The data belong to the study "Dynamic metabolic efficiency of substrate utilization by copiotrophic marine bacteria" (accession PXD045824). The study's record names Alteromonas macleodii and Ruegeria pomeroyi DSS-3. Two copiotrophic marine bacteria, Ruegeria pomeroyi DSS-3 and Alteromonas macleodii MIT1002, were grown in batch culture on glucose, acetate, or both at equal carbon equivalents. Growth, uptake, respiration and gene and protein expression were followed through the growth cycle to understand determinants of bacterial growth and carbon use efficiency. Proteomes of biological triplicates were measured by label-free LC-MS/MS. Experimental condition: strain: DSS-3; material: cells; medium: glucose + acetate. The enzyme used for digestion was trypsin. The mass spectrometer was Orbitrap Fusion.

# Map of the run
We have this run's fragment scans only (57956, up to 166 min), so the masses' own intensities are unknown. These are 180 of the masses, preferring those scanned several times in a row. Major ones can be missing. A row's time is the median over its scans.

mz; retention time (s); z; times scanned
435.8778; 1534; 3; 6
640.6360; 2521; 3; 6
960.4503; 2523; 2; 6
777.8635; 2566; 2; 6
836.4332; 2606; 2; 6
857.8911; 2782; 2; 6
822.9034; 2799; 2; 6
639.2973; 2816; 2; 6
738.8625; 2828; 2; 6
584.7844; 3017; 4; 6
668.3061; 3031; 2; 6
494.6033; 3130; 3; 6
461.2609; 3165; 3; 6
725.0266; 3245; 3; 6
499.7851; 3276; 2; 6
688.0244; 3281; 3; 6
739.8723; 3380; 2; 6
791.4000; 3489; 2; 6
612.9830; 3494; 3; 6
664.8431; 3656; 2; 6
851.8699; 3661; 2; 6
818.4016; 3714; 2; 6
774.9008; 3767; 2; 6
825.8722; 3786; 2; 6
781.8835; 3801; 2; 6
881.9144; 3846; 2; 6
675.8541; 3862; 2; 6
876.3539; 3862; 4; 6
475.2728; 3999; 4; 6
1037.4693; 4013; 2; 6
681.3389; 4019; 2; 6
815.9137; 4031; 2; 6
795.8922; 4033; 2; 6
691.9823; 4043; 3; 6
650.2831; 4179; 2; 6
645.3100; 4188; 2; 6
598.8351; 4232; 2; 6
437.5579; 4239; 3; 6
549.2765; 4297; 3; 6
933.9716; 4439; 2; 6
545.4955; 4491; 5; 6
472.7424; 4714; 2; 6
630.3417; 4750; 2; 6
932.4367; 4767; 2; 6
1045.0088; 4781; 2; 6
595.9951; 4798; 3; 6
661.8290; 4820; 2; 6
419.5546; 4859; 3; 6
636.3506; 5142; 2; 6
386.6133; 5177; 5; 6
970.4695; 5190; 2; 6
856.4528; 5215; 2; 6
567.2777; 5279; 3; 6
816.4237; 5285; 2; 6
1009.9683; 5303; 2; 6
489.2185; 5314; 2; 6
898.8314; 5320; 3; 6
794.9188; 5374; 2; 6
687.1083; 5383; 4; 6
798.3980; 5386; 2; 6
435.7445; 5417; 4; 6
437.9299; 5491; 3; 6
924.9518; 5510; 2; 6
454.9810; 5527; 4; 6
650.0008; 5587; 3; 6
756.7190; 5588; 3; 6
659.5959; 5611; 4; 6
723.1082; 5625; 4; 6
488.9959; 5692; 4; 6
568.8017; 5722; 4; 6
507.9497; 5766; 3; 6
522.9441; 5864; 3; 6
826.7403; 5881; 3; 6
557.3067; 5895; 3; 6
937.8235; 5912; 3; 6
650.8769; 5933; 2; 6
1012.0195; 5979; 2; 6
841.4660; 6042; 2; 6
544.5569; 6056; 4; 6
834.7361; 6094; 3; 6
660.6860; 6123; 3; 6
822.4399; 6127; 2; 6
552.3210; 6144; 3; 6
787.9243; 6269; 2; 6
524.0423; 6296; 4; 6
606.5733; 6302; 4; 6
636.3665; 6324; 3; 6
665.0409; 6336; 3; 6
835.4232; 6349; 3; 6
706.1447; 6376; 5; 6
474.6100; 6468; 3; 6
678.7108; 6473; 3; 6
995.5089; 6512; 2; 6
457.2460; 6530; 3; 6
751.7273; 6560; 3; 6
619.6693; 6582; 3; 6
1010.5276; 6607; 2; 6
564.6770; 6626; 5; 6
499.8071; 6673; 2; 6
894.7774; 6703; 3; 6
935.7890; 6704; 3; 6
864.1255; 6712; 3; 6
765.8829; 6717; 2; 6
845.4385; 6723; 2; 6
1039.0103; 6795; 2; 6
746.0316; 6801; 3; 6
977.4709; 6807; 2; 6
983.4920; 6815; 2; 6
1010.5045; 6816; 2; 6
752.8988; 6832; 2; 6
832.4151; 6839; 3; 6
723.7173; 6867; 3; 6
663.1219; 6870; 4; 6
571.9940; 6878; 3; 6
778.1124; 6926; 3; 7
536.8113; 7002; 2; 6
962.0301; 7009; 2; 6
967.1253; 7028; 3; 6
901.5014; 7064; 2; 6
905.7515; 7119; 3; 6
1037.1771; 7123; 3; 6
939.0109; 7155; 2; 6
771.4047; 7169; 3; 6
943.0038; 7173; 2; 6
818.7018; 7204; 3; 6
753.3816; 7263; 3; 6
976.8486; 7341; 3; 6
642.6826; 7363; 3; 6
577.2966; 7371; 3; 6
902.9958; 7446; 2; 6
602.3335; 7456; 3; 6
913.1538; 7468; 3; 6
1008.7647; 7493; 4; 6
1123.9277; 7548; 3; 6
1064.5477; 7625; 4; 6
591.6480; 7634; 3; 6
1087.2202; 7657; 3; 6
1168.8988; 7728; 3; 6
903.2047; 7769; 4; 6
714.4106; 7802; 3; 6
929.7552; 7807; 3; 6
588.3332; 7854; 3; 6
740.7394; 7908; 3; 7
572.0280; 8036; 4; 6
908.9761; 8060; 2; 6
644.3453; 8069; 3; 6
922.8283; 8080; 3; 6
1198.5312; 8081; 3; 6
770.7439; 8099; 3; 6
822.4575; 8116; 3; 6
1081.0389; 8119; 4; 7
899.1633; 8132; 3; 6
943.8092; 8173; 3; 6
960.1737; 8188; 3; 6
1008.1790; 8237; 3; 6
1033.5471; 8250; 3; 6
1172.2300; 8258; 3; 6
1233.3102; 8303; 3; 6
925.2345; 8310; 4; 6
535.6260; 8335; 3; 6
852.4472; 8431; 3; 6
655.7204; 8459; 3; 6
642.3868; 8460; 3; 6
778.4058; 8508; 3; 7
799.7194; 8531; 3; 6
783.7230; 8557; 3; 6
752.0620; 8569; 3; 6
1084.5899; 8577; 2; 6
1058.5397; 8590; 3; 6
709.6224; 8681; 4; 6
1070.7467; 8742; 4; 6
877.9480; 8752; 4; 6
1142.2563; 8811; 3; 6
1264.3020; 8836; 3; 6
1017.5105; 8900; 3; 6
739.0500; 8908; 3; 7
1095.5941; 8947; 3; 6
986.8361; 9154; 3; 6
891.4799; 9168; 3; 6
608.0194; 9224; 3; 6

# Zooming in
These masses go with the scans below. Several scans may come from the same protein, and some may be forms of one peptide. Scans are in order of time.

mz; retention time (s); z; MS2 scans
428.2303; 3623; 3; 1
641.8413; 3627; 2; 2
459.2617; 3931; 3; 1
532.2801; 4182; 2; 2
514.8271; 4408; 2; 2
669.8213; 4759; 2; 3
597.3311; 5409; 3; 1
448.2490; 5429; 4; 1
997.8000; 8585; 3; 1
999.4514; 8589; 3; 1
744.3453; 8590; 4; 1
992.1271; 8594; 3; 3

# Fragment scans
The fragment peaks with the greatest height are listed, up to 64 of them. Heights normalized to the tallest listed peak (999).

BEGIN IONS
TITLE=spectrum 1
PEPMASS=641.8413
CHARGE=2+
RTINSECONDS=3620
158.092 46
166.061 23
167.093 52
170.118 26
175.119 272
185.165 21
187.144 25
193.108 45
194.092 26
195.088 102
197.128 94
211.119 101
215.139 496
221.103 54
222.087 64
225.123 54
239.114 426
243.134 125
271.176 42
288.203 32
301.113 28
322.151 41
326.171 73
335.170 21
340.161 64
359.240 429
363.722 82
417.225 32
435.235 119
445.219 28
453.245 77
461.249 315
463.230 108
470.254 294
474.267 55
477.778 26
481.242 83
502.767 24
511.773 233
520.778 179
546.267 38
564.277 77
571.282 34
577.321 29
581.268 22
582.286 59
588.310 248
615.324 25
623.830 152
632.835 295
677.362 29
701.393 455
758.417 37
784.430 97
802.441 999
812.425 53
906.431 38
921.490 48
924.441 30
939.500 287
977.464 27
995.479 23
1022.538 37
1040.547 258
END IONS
Peptide: EITHTINDALR - firm, 99%
Annotated peaks: 175.119 = y1; 288.203 = y2; 359.240 = y3; 474.267 = y4; 588.310 = y5; 701.393 = y6; 802.441 = y7; 939.500 = y8; 470.254 = y8²⁺; 1040.547 = y9; 520.778 = y9²⁺; 577.321 = y10²⁺; 243.134 = b2; 481.242 = b4; 582.286 = b5; 924.441 = b8; 995.479 = b9; 158.092 = y1-NH3; 271.176 = y2-NH3; 571.282 = y5-NH3; 784.430 = y7-H2O; 921.490 = y8-H2O; 461.249 = y8-H2O²⁺; 1022.538 = y9-H2O; 511.773 = y9-H2O²⁺; 225.123 = b2-H2O; 326.171 = b3-H2O; 463.230 = b4-H2O; 564.277 = b5-H2O; 677.362 = b6-H2O; 906.431 = b8-H2O; 977.464 = b9-H2O; 546.267 = b10-NH3²⁺; 215.139 = a2; 453.245 = a4; 632.835 = prec-H2O²⁺; 211.119 = int(TH-CO); 221.103 = int(TH-H2O); 239.114 = int(TH); 301.113 = int(NDA); 322.151 = int(THT-H2O); 340.161 = int(THT)

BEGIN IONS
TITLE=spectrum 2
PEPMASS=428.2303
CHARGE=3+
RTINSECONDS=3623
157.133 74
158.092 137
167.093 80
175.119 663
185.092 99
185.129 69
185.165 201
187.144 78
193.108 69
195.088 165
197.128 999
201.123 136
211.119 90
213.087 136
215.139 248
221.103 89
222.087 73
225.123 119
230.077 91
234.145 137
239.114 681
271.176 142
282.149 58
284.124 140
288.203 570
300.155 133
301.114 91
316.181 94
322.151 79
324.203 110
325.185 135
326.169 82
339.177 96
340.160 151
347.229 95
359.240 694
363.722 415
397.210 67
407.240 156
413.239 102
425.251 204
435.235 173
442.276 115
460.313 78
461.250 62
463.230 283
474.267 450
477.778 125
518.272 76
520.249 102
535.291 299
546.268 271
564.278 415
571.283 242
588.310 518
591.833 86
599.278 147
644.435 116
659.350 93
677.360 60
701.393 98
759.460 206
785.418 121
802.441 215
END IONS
The same neutral mass as scan 1, in a different charge state and at about the same time. The peaks in common include that scan's y1, y2, y3, y4, y5, y6 and y7.
Peptide: EITHTINDALR - firm, 99%
Annotated peaks: 175.119 = y1; 288.203 = y2; 359.240 = y3; 474.267 = y4; 588.310 = y5; 701.393 = y6; 802.441 = y7; 158.092 = y1-NH3; 271.176 = y2-NH3; 571.283 = y5-NH3; 785.418 = y7-NH3; 461.250 = y8-H2O²⁺; 225.123 = b2-H2O; 326.169 = b3-H2O; 463.230 = b4-H2O; 564.278 = b5-H2O; 677.360 = b6-H2O; 546.268 = b10-NH3²⁺; 215.139 = a2; 157.133 = int(AL-CO); 185.129 = int(AL); 211.119 = int(TH-CO); 221.103 = int(TH-H2O); 230.077 = int(ND); 239.114 = int(TH); 300.155 = int(DAL); 301.114 = int(NDA); 322.151 = int(THT-H2O); 340.160 = int(THT)

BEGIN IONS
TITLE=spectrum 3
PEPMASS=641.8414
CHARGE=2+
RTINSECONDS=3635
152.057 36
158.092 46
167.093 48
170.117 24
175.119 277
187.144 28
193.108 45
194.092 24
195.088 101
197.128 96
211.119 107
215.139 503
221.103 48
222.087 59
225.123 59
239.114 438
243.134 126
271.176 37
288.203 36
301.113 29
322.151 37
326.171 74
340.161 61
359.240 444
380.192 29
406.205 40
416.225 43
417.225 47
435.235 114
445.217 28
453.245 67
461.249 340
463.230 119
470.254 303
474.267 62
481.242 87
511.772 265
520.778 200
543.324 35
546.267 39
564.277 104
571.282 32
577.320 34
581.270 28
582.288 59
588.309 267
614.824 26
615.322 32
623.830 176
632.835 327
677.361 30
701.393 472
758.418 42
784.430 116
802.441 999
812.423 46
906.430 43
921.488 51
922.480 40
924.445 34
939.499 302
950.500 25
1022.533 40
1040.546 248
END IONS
The same precursor as scan 1 and at about the same time. The peaks in common include scan 1's y5, y6, y7, y8, y8²⁺, y9, y9²⁺ and y10²⁺.
Peptide: EITHTINDALR - firm, 99%
Annotated peaks: 175.119 = y1; 288.203 = y2; 359.240 = y3; 474.267 = y4; 588.309 = y5; 701.393 = y6; 802.441 = y7; 939.499 = y8; 470.254 = y8²⁺; 1040.546 = y9; 520.778 = y9²⁺; 577.320 = y10²⁺; 243.134 = b2; 481.242 = b4; 582.288 = b5; 924.445 = b8; 158.092 = y1-NH3; 271.176 = y2-NH3; 571.282 = y5-NH3; 784.430 = y7-H2O; 921.488 = y8-H2O; 922.480 = y8-NH3; 461.249 = y8-H2O²⁺; 1022.533 = y9-H2O; 511.772 = y9-H2O²⁺; 225.123 = b2-H2O; 326.171 = b3-H2O; 463.230 = b4-H2O; 564.277 = b5-H2O; 677.361 = b6-H2O; 906.430 = b8-H2O; 546.267 = b10-NH3²⁺; 215.139 = a2; 453.245 = a4; 632.835 = prec-H2O²⁺; 211.119 = int(TH-CO); 221.103 = int(TH-H2O); 239.114 = int(TH); 301.113 = int(NDA); 322.151 = int(THT-H2O); 340.161 = int(THT)

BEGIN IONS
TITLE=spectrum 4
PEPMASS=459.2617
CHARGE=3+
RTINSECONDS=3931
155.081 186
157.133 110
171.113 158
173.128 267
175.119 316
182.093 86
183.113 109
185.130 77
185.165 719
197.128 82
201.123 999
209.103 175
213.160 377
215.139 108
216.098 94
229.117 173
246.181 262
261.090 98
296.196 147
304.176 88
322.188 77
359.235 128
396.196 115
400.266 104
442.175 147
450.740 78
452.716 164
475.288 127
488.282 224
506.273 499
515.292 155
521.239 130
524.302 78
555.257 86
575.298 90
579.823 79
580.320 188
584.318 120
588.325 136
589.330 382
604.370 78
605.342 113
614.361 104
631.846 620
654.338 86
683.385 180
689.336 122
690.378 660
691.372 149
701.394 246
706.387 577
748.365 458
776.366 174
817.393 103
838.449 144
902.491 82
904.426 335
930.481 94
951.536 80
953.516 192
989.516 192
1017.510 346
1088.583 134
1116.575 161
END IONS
Peptide: LSQQRFEQLVK - fair, 75%
Annotated peaks: 246.181 = y2; 524.302 = y8²⁺; 588.325 = y9²⁺; 631.846 = y10²⁺; 201.123 = b2; 1017.510 = b8; 515.292 = y8-H2O²⁺; 183.113 = b2-H2O; 173.128 = a2; 989.516 = a8

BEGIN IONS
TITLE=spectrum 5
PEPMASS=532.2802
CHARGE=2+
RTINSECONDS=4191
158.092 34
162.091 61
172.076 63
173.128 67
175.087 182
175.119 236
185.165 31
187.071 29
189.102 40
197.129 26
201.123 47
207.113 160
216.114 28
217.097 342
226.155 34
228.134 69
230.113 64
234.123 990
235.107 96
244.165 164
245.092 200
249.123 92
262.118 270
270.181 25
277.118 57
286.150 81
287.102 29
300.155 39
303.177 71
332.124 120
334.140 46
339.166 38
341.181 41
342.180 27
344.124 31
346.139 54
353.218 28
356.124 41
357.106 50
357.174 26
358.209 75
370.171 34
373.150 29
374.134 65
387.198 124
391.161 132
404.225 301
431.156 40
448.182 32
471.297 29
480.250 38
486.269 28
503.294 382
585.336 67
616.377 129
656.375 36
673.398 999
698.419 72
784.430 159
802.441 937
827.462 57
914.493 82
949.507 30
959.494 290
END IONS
Peptide: NFEGLVTQR - firm, 99%
Annotated peaks: 175.119 = y1; 303.177 = y2; 404.225 = y3; 503.294 = y4; 616.377 = y5; 673.398 = y6; 802.441 = y7; 949.507 = y8; 262.118 = b2; 391.161 = b3; 448.182 = b4; 158.092 = y1-NH3; 286.150 = y2-NH3; 387.198 = y3-NH3; 486.269 = y4-NH3; 656.375 = y6-NH3; 784.430 = y7-H2O; 245.092 = b2-NH3; 373.150 = b3-H2O; 374.134 = b3-NH3; 431.156 = b4-NH3; 234.123 = a2; 173.128 = int(VT-CO); 187.071 = int(EG); 201.123 = int(VT); 230.113 = int(TQ); 249.123 = int(FE-CO); 270.181 = int(GLV); 277.118 = int(FE); 300.155 = int(EGL); 334.140 = int(FEG)
Likely co-fragmented peptide: FSELNLNPK (2+, m/z 531.28): 235.107 = b2; 244.165 = y2; 358.209 = y3; 585.336 = y5; 698.419 = y6; 827.462 = y7; 914.493 = y8

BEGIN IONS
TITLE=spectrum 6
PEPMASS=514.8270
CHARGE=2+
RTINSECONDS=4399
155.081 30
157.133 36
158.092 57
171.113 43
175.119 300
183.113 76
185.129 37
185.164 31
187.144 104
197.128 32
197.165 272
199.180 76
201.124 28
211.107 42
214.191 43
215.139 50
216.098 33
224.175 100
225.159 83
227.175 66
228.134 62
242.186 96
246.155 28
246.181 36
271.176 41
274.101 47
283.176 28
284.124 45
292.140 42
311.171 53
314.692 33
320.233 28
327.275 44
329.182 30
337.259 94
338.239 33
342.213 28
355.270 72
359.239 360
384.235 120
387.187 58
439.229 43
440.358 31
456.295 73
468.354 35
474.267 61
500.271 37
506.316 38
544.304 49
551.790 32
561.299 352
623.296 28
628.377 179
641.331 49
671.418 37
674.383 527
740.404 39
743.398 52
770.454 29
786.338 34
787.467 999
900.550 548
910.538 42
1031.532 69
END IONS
Peptide: KLLLSDALR - firm, 99%
Annotated peaks: 175.119 = y1; 359.239 = y3; 474.267 = y4; 561.299 = y5; 674.383 = y6; 787.467 = y7; 900.550 = y8; 242.186 = b2; 355.270 = b3; 468.354 = b4; 158.092 = y1-NH3; 271.176 = y2-NH3; 342.213 = y3-NH3; 329.182 = y6-NH3²⁺; 224.175 = b2-H2O; 225.159 = b2-NH3; 337.259 = b3-H2O; 214.191 = a2; 327.275 = a3; 440.358 = a4; 506.316 = prec-NH3²⁺; 157.133 = int(AL-CO); 183.113 = int(LS-H2O); 185.129 = int(AL); 199.180 = int(LL-CO); 201.124 = int(LS); 227.175 = int(LL); 274.101 = int(SDA); 387.187 = int(LSDA)

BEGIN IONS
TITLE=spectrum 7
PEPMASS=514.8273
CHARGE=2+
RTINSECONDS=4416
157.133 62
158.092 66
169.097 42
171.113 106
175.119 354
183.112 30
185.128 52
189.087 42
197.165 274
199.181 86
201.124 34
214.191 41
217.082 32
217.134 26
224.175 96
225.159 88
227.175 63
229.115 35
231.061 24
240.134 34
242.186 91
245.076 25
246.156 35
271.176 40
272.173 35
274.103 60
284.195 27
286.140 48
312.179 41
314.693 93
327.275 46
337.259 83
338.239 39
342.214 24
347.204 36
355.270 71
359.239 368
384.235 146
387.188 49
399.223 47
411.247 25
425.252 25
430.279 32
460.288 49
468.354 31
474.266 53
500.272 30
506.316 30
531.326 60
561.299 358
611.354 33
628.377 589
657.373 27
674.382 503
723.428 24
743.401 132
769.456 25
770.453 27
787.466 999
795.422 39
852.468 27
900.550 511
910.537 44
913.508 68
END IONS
Same precursor as scan 6 and at about the same time. The peaks in common include scan 6's b4, y1, y3, y4, y5, y6, y7 and y8.
Peptide: KLLLSDALR - firm, 99%
Annotated peaks: 175.119 = y1; 359.239 = y3; 474.266 = y4; 561.299 = y5; 674.382 = y6; 787.466 = y7; 900.550 = y8; 242.186 = b2; 355.270 = b3; 468.354 = b4; 158.092 = y1-NH3; 271.176 = y2-NH3; 342.214 = y3-NH3; 769.456 = y7-H2O; 224.175 = b2-H2O; 225.159 = b2-NH3; 337.259 = b3-H2O; 338.239 = b3-NH3; 214.191 = a2; 327.275 = a3; 506.316 = prec-NH3²⁺; 157.133 = int(AL-CO); 183.112 = int(LS-H2O); 185.128 = int(AL); 199.181 = int(LL-CO); 201.124 = int(LS); 227.175 = int(LL); 274.103 = int(SDA); 387.188 = int(LSDA)

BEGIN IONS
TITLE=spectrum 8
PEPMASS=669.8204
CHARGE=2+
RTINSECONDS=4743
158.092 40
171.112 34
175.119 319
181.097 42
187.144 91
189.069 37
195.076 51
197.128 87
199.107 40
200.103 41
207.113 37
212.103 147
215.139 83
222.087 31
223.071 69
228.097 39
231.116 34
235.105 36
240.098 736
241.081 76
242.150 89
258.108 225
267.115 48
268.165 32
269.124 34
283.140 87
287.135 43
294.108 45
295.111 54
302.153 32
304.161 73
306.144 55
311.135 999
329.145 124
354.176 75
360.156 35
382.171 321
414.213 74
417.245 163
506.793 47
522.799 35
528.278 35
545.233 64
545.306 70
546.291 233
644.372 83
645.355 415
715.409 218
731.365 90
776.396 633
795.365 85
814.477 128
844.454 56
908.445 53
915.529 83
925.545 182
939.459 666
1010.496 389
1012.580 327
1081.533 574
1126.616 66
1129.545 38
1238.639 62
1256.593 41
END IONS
Peptide: EQAAYMVELER - firm, 99%
Annotated peaks: 175.119 = y1; 304.161 = y2; 417.245 = y3; 546.291 = y4; 645.355 = y5; 776.396 = y6; 939.459 = y7; 1010.496 = y8; 1081.533 = y9; 258.108 = b2; 329.145 = b3; 158.092 = y1-NH3; 287.135 = y2-NH3; 528.278 = y4-H2O; 240.098 = b2-H2O; 241.081 = b2-NH3; 311.135 = b3-H2O; 382.171 = b4-H2O; 545.233 = b5-H2O; 200.103 = int(QA); 207.113 = int(AY-CO); 231.116 = int(MV); 235.105 = int(AY); 267.115 = int(YM-CO); 295.111 = int(YM); 306.144 = int(AAY); 360.156 = int(MVE)

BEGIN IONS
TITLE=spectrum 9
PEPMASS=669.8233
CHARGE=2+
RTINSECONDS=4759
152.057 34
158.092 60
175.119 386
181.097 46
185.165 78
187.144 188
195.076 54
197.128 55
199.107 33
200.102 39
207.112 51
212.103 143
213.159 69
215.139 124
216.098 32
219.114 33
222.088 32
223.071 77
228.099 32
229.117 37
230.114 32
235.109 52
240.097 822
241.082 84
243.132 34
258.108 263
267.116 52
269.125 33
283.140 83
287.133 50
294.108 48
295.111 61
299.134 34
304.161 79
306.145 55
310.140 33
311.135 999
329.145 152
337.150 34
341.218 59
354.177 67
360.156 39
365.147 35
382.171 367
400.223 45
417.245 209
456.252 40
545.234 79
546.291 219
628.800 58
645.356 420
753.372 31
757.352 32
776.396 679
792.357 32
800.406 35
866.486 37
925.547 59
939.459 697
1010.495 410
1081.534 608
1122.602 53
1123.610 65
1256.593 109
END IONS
Same precursor as scan 8 and at about the same time. The peaks in common include scan 8's y2, y3, y4, y5, y6, y7, y8 and y9.
Peptide: EQAAYMVELER - firm, 99%
Annotated peaks: 175.119 = y1; 304.161 = y2; 417.245 = y3; 546.291 = y4; 645.356 = y5; 776.396 = y6; 939.459 = y7; 1010.495 = y8; 1081.534 = y9; 258.108 = b2; 329.145 = b3; 158.092 = y1-NH3; 287.133 = y2-NH3; 400.223 = y3-NH3; 240.097 = b2-H2O; 241.082 = b2-NH3; 311.135 = b3-H2O; 382.171 = b4-H2O; 545.234 = b5-H2O; 230.114 = a2; 200.102 = int(QA); 207.112 = int(AY-CO); 215.139 = int(EL-CO); 229.117 = int(VE); 235.109 = int(AY); 243.132 = int(EL); 267.116 = int(YM-CO); 295.111 = int(YM); 306.145 = int(AAY); 360.156 = int(MVE)

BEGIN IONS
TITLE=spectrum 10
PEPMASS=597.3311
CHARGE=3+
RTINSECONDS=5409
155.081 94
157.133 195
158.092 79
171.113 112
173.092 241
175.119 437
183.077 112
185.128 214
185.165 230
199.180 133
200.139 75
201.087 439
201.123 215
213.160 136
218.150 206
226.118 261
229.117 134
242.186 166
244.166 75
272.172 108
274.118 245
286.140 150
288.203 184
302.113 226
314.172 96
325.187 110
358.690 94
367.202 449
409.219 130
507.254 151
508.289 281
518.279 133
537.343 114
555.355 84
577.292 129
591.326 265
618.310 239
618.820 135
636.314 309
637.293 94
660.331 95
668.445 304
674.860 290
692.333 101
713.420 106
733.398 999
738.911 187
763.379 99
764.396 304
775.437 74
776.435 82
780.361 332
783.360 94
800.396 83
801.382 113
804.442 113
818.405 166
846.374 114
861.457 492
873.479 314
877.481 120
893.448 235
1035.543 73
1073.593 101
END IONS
Peptide: EALKLAESALKESMAAK - firm, 99%
Annotated peaks: 218.150 = y2; 507.254 = y5; 636.314 = y6; 764.396 = y7; 877.481 = y8; 1035.543 = y10; 518.279 = y10²⁺; 618.310 = y12²⁺; 674.860 = y13²⁺; 738.911 = y14²⁺; 201.087 = b2; 314.172 = b3; 555.355 = b5; 200.139 = y2-H2O; 201.123 = y2-NH3; 183.077 = b2-H2O; 537.343 = b5-H2O; 173.092 = a2; 591.326 = prec-H2O³⁺
Likely co-fragmented peptide: EFKVEANIGAPQVAYR (3+, m/z 597.98): 175.119 = y1; 409.219 = y3; 508.289 = y4; 733.398 = y6; 804.442 = y7; 818.405 = b7; 861.457 = y8

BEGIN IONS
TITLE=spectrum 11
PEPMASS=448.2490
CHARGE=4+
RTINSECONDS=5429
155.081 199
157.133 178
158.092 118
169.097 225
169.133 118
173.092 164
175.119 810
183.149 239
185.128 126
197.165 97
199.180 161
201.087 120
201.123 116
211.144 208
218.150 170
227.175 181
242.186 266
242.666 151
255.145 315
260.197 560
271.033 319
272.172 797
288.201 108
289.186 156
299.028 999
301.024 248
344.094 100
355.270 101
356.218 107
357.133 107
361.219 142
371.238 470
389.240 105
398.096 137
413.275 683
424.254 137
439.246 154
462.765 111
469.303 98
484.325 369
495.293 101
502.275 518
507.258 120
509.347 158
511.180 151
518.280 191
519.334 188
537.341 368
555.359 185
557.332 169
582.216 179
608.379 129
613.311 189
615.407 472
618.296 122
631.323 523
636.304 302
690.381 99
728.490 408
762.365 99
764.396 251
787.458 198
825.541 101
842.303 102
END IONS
Same neutral mass as scan 10, in a different charge state and at about the same time. Recurring here: that scan's b2, b5, y2, y5, y6, y7 and y10²⁺.
Peptide: EALKLAESALKESMAAK - firm, 99%
Annotated peaks: 218.150 = y2; 289.186 = y3; 507.258 = y5; 636.304 = y6; 764.396 = y7; 439.246 = y8²⁺; 518.280 = y10²⁺; 201.087 = b2; 555.359 = b5; 201.123 = y2-NH3; 618.296 = y6-H2O; 424.254 = b4-H2O; 537.341 = b5-H2O; 608.379 = b6-H2O; 173.092 = a2

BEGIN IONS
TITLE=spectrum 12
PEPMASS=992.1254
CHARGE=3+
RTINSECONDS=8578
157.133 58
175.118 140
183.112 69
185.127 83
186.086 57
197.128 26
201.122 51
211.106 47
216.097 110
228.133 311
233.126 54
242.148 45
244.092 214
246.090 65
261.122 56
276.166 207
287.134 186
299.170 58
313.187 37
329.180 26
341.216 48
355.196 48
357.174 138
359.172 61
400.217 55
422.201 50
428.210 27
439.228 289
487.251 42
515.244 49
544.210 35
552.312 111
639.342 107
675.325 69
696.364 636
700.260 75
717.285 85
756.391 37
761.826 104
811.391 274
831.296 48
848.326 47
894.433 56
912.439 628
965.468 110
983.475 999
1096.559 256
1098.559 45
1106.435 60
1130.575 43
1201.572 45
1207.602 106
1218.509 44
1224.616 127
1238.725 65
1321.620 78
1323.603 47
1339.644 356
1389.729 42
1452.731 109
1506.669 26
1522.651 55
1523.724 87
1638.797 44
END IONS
Peptide: LNMNDEMSTSITNAIDQLATDGSLYTR - firm, 99%
Annotated peaks: 175.118 = y1; 276.166 = y2; 439.228 = y3; 552.312 = y4; 639.342 = y5; 696.364 = y6; 811.391 = y7; 912.439 = y8; 983.475 = y9; 1096.559 = y10; 1224.616 = y11; 1339.644 = y12; 1452.731 = y13; 228.133 = b2; 359.172 = b3; 717.285 = b6; 848.326 = b7; 1522.651 = b14; 422.201 = y3-NH3; 894.433 = y8-H2O; 965.468 = y9-H2O; 211.106 = b2-NH3; 700.260 = b6-NH3; 831.296 = b7-NH3; 1218.509 = b11-H2O; 157.133 = int(AI-CO); 183.112 = int(SI-H2O); 185.127 = int(AI); 186.086 = int(NA); 201.122 = int(SI); 216.097 = int(TN); 242.148 = int(QL); 244.092 = int(DQ); 246.090 = int(NM); 287.134 = int(TNA); 299.170 = int(NAI); 313.187 = int(QLA); 329.180 = int(ITN); 357.174 = int(IDQ); 400.217 = int(ITNA); 428.210 = int(AIDQ)

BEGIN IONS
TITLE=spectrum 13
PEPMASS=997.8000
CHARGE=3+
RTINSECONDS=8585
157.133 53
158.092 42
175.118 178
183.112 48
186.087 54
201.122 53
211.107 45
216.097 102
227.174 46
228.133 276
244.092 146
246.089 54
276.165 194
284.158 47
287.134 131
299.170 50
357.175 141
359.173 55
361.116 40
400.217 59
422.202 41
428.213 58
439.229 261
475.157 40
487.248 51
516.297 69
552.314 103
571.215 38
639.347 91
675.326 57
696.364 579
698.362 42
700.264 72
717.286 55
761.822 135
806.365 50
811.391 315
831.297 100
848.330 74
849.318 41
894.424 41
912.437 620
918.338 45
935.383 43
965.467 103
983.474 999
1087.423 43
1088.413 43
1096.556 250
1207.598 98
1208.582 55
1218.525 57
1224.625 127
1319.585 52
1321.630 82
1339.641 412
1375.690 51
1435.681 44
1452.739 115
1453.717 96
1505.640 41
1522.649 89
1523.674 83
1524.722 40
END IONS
Peptide: LNMNDEM(+15.99)STSITNAIDQLATDGSLYTR with an M+1 precursor - good, 95%
Annotated peaks: 175.118 = y1; 276.165 = y2; 439.229 = y3; 552.314 = y4; 639.347 = y5; 696.364 = y6; 811.391 = y7; 912.437 = y8; 983.474 = y9; 1096.556 = y10; 1224.625 = y11; 1339.641 = y12; 1452.739 = y13; 228.133 = b2; 359.173 = b3; 717.286 = b6; 158.092 = y1-NH3; 422.202 = y3-NH3; 894.424 = y8-H2O; 965.467 = y9-H2O; 1207.598 = y11-NH3; 1321.630 = y12-H2O; 211.107 = b2-NH3; 571.215 = b5-NH3; 700.264 = b6-NH3; 183.112 = int(SI-H2O); 186.087 = int(NA); 201.122 = int(SI); 216.097 = int(TN); 244.092 = int(DQ); 246.089 = int(NM); 287.134 = int(TNA); 299.170 = int(NAI); 357.175 = int(IDQ); 361.116 = int(MND); 400.217 = int(ITNA); 428.213 = int(AIDQ); 475.157 = int(NMND)

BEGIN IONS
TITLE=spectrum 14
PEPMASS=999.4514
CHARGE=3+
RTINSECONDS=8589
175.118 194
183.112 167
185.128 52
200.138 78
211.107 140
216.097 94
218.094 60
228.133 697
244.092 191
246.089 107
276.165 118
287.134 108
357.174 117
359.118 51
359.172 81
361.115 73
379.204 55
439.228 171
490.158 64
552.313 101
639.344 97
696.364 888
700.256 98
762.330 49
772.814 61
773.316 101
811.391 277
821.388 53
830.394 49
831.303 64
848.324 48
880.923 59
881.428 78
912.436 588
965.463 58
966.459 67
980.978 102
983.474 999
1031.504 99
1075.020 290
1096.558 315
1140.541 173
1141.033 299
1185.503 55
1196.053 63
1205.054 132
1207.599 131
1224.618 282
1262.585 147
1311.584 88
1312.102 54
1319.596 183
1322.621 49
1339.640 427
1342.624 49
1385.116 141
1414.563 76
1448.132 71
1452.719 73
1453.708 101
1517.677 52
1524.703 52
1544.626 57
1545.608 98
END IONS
Peptide: none found

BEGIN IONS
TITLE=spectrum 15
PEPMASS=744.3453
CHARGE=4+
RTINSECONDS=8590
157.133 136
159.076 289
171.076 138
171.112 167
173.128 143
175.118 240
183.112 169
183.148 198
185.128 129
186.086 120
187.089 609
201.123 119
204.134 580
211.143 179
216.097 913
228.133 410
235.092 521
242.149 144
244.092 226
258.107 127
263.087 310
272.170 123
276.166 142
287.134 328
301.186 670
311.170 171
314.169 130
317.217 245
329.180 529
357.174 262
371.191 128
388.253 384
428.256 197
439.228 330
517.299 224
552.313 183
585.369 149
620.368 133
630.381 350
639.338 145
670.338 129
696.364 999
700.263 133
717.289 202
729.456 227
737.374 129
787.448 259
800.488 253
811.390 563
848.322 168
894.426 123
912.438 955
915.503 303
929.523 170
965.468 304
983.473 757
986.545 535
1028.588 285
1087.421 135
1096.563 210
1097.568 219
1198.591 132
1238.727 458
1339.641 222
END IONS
Same neutral mass as scan 12, at another charge and at about the same time. The peaks in common include scan 12's y4, y5, y6, y7, y8, y9, y10 and y12.
Peptide: LNMNDEMSTSITNAIDQLATDGSLYTR - good, 90%
Annotated peaks: 175.118 = y1; 276.166 = y2; 439.228 = y3; 552.313 = y4; 639.338 = y5; 696.364 = y6; 811.390 = y7; 912.438 = y8; 983.473 = y9; 1096.563 = y10; 1339.641 = y12; 228.133 = b2; 717.289 = b6; 848.322 = b7; 311.170 = y5-H2O²⁺; 894.426 = y8-H2O; 965.468 = y9-H2O; 700.263 = b6-NH3; 287.134 = int(TNA); 329.180 = int(ITN); 357.174 = int(IDQ); 1097.568 = y10 iso1
Likely co-fragmented peptide: MMVDTQVRPSDVTKFPIIQAMLTVPR (4+, m/z 744.15): 263.087 = b2; 272.170 = y2; 585.369 = y5; 787.448 = y7; 915.503 = y8; 1028.588 = y9; 1238.727 = y11

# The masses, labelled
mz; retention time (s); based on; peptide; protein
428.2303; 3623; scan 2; EITHTINDALR; Uncharacterized protein (Q5LPX5)
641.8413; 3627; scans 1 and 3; EITHTINDALR; Uncharacterized protein (Q5LPX5)
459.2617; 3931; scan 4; LSQQRFEQLVK (uncertain); Uncharacterized protein (Q5LPX5), if the peptide is right
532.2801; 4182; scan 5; NFEGLVTQR; Uncharacterized protein (Q5LPX5)
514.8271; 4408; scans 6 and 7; KLLLSDALR; Uncharacterized protein (Q5LPX5)
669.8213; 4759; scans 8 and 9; EQAAYMVELER; Uncharacterized protein (Q5LPX5)
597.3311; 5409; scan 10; EALKLAESALKESMAAK; Uncharacterized protein (Q5LPX5)
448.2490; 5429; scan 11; EALKLAESALKESMAAK; Uncharacterized protein (Q5LPX5)
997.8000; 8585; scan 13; LNMNDEM(+15.99)STSITNAIDQLATDGSLYTR with an M+1 precursor; Uncharacterized protein (Q5LPX5)
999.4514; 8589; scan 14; unassigned; -
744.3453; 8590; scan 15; LNMNDEMSTSITNAIDQLATDGSLYTR; Uncharacterized protein (Q5LPX5)
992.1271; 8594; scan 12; LNMNDEMSTSITNAIDQLATDGSLYTR; Uncharacterized protein (Q5LPX5)

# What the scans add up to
- Scans 1, 2, 3, 5, 6, 7, 8, 9, 10, 11, 12, 13 and 15: 6 peptides of Uncharacterized protein (SPO2721, Q5LPX5). These scans cover residues 21-47, 57-73, 90-98 and 106-136 of its 198 residues. Scan 4 may belong here too.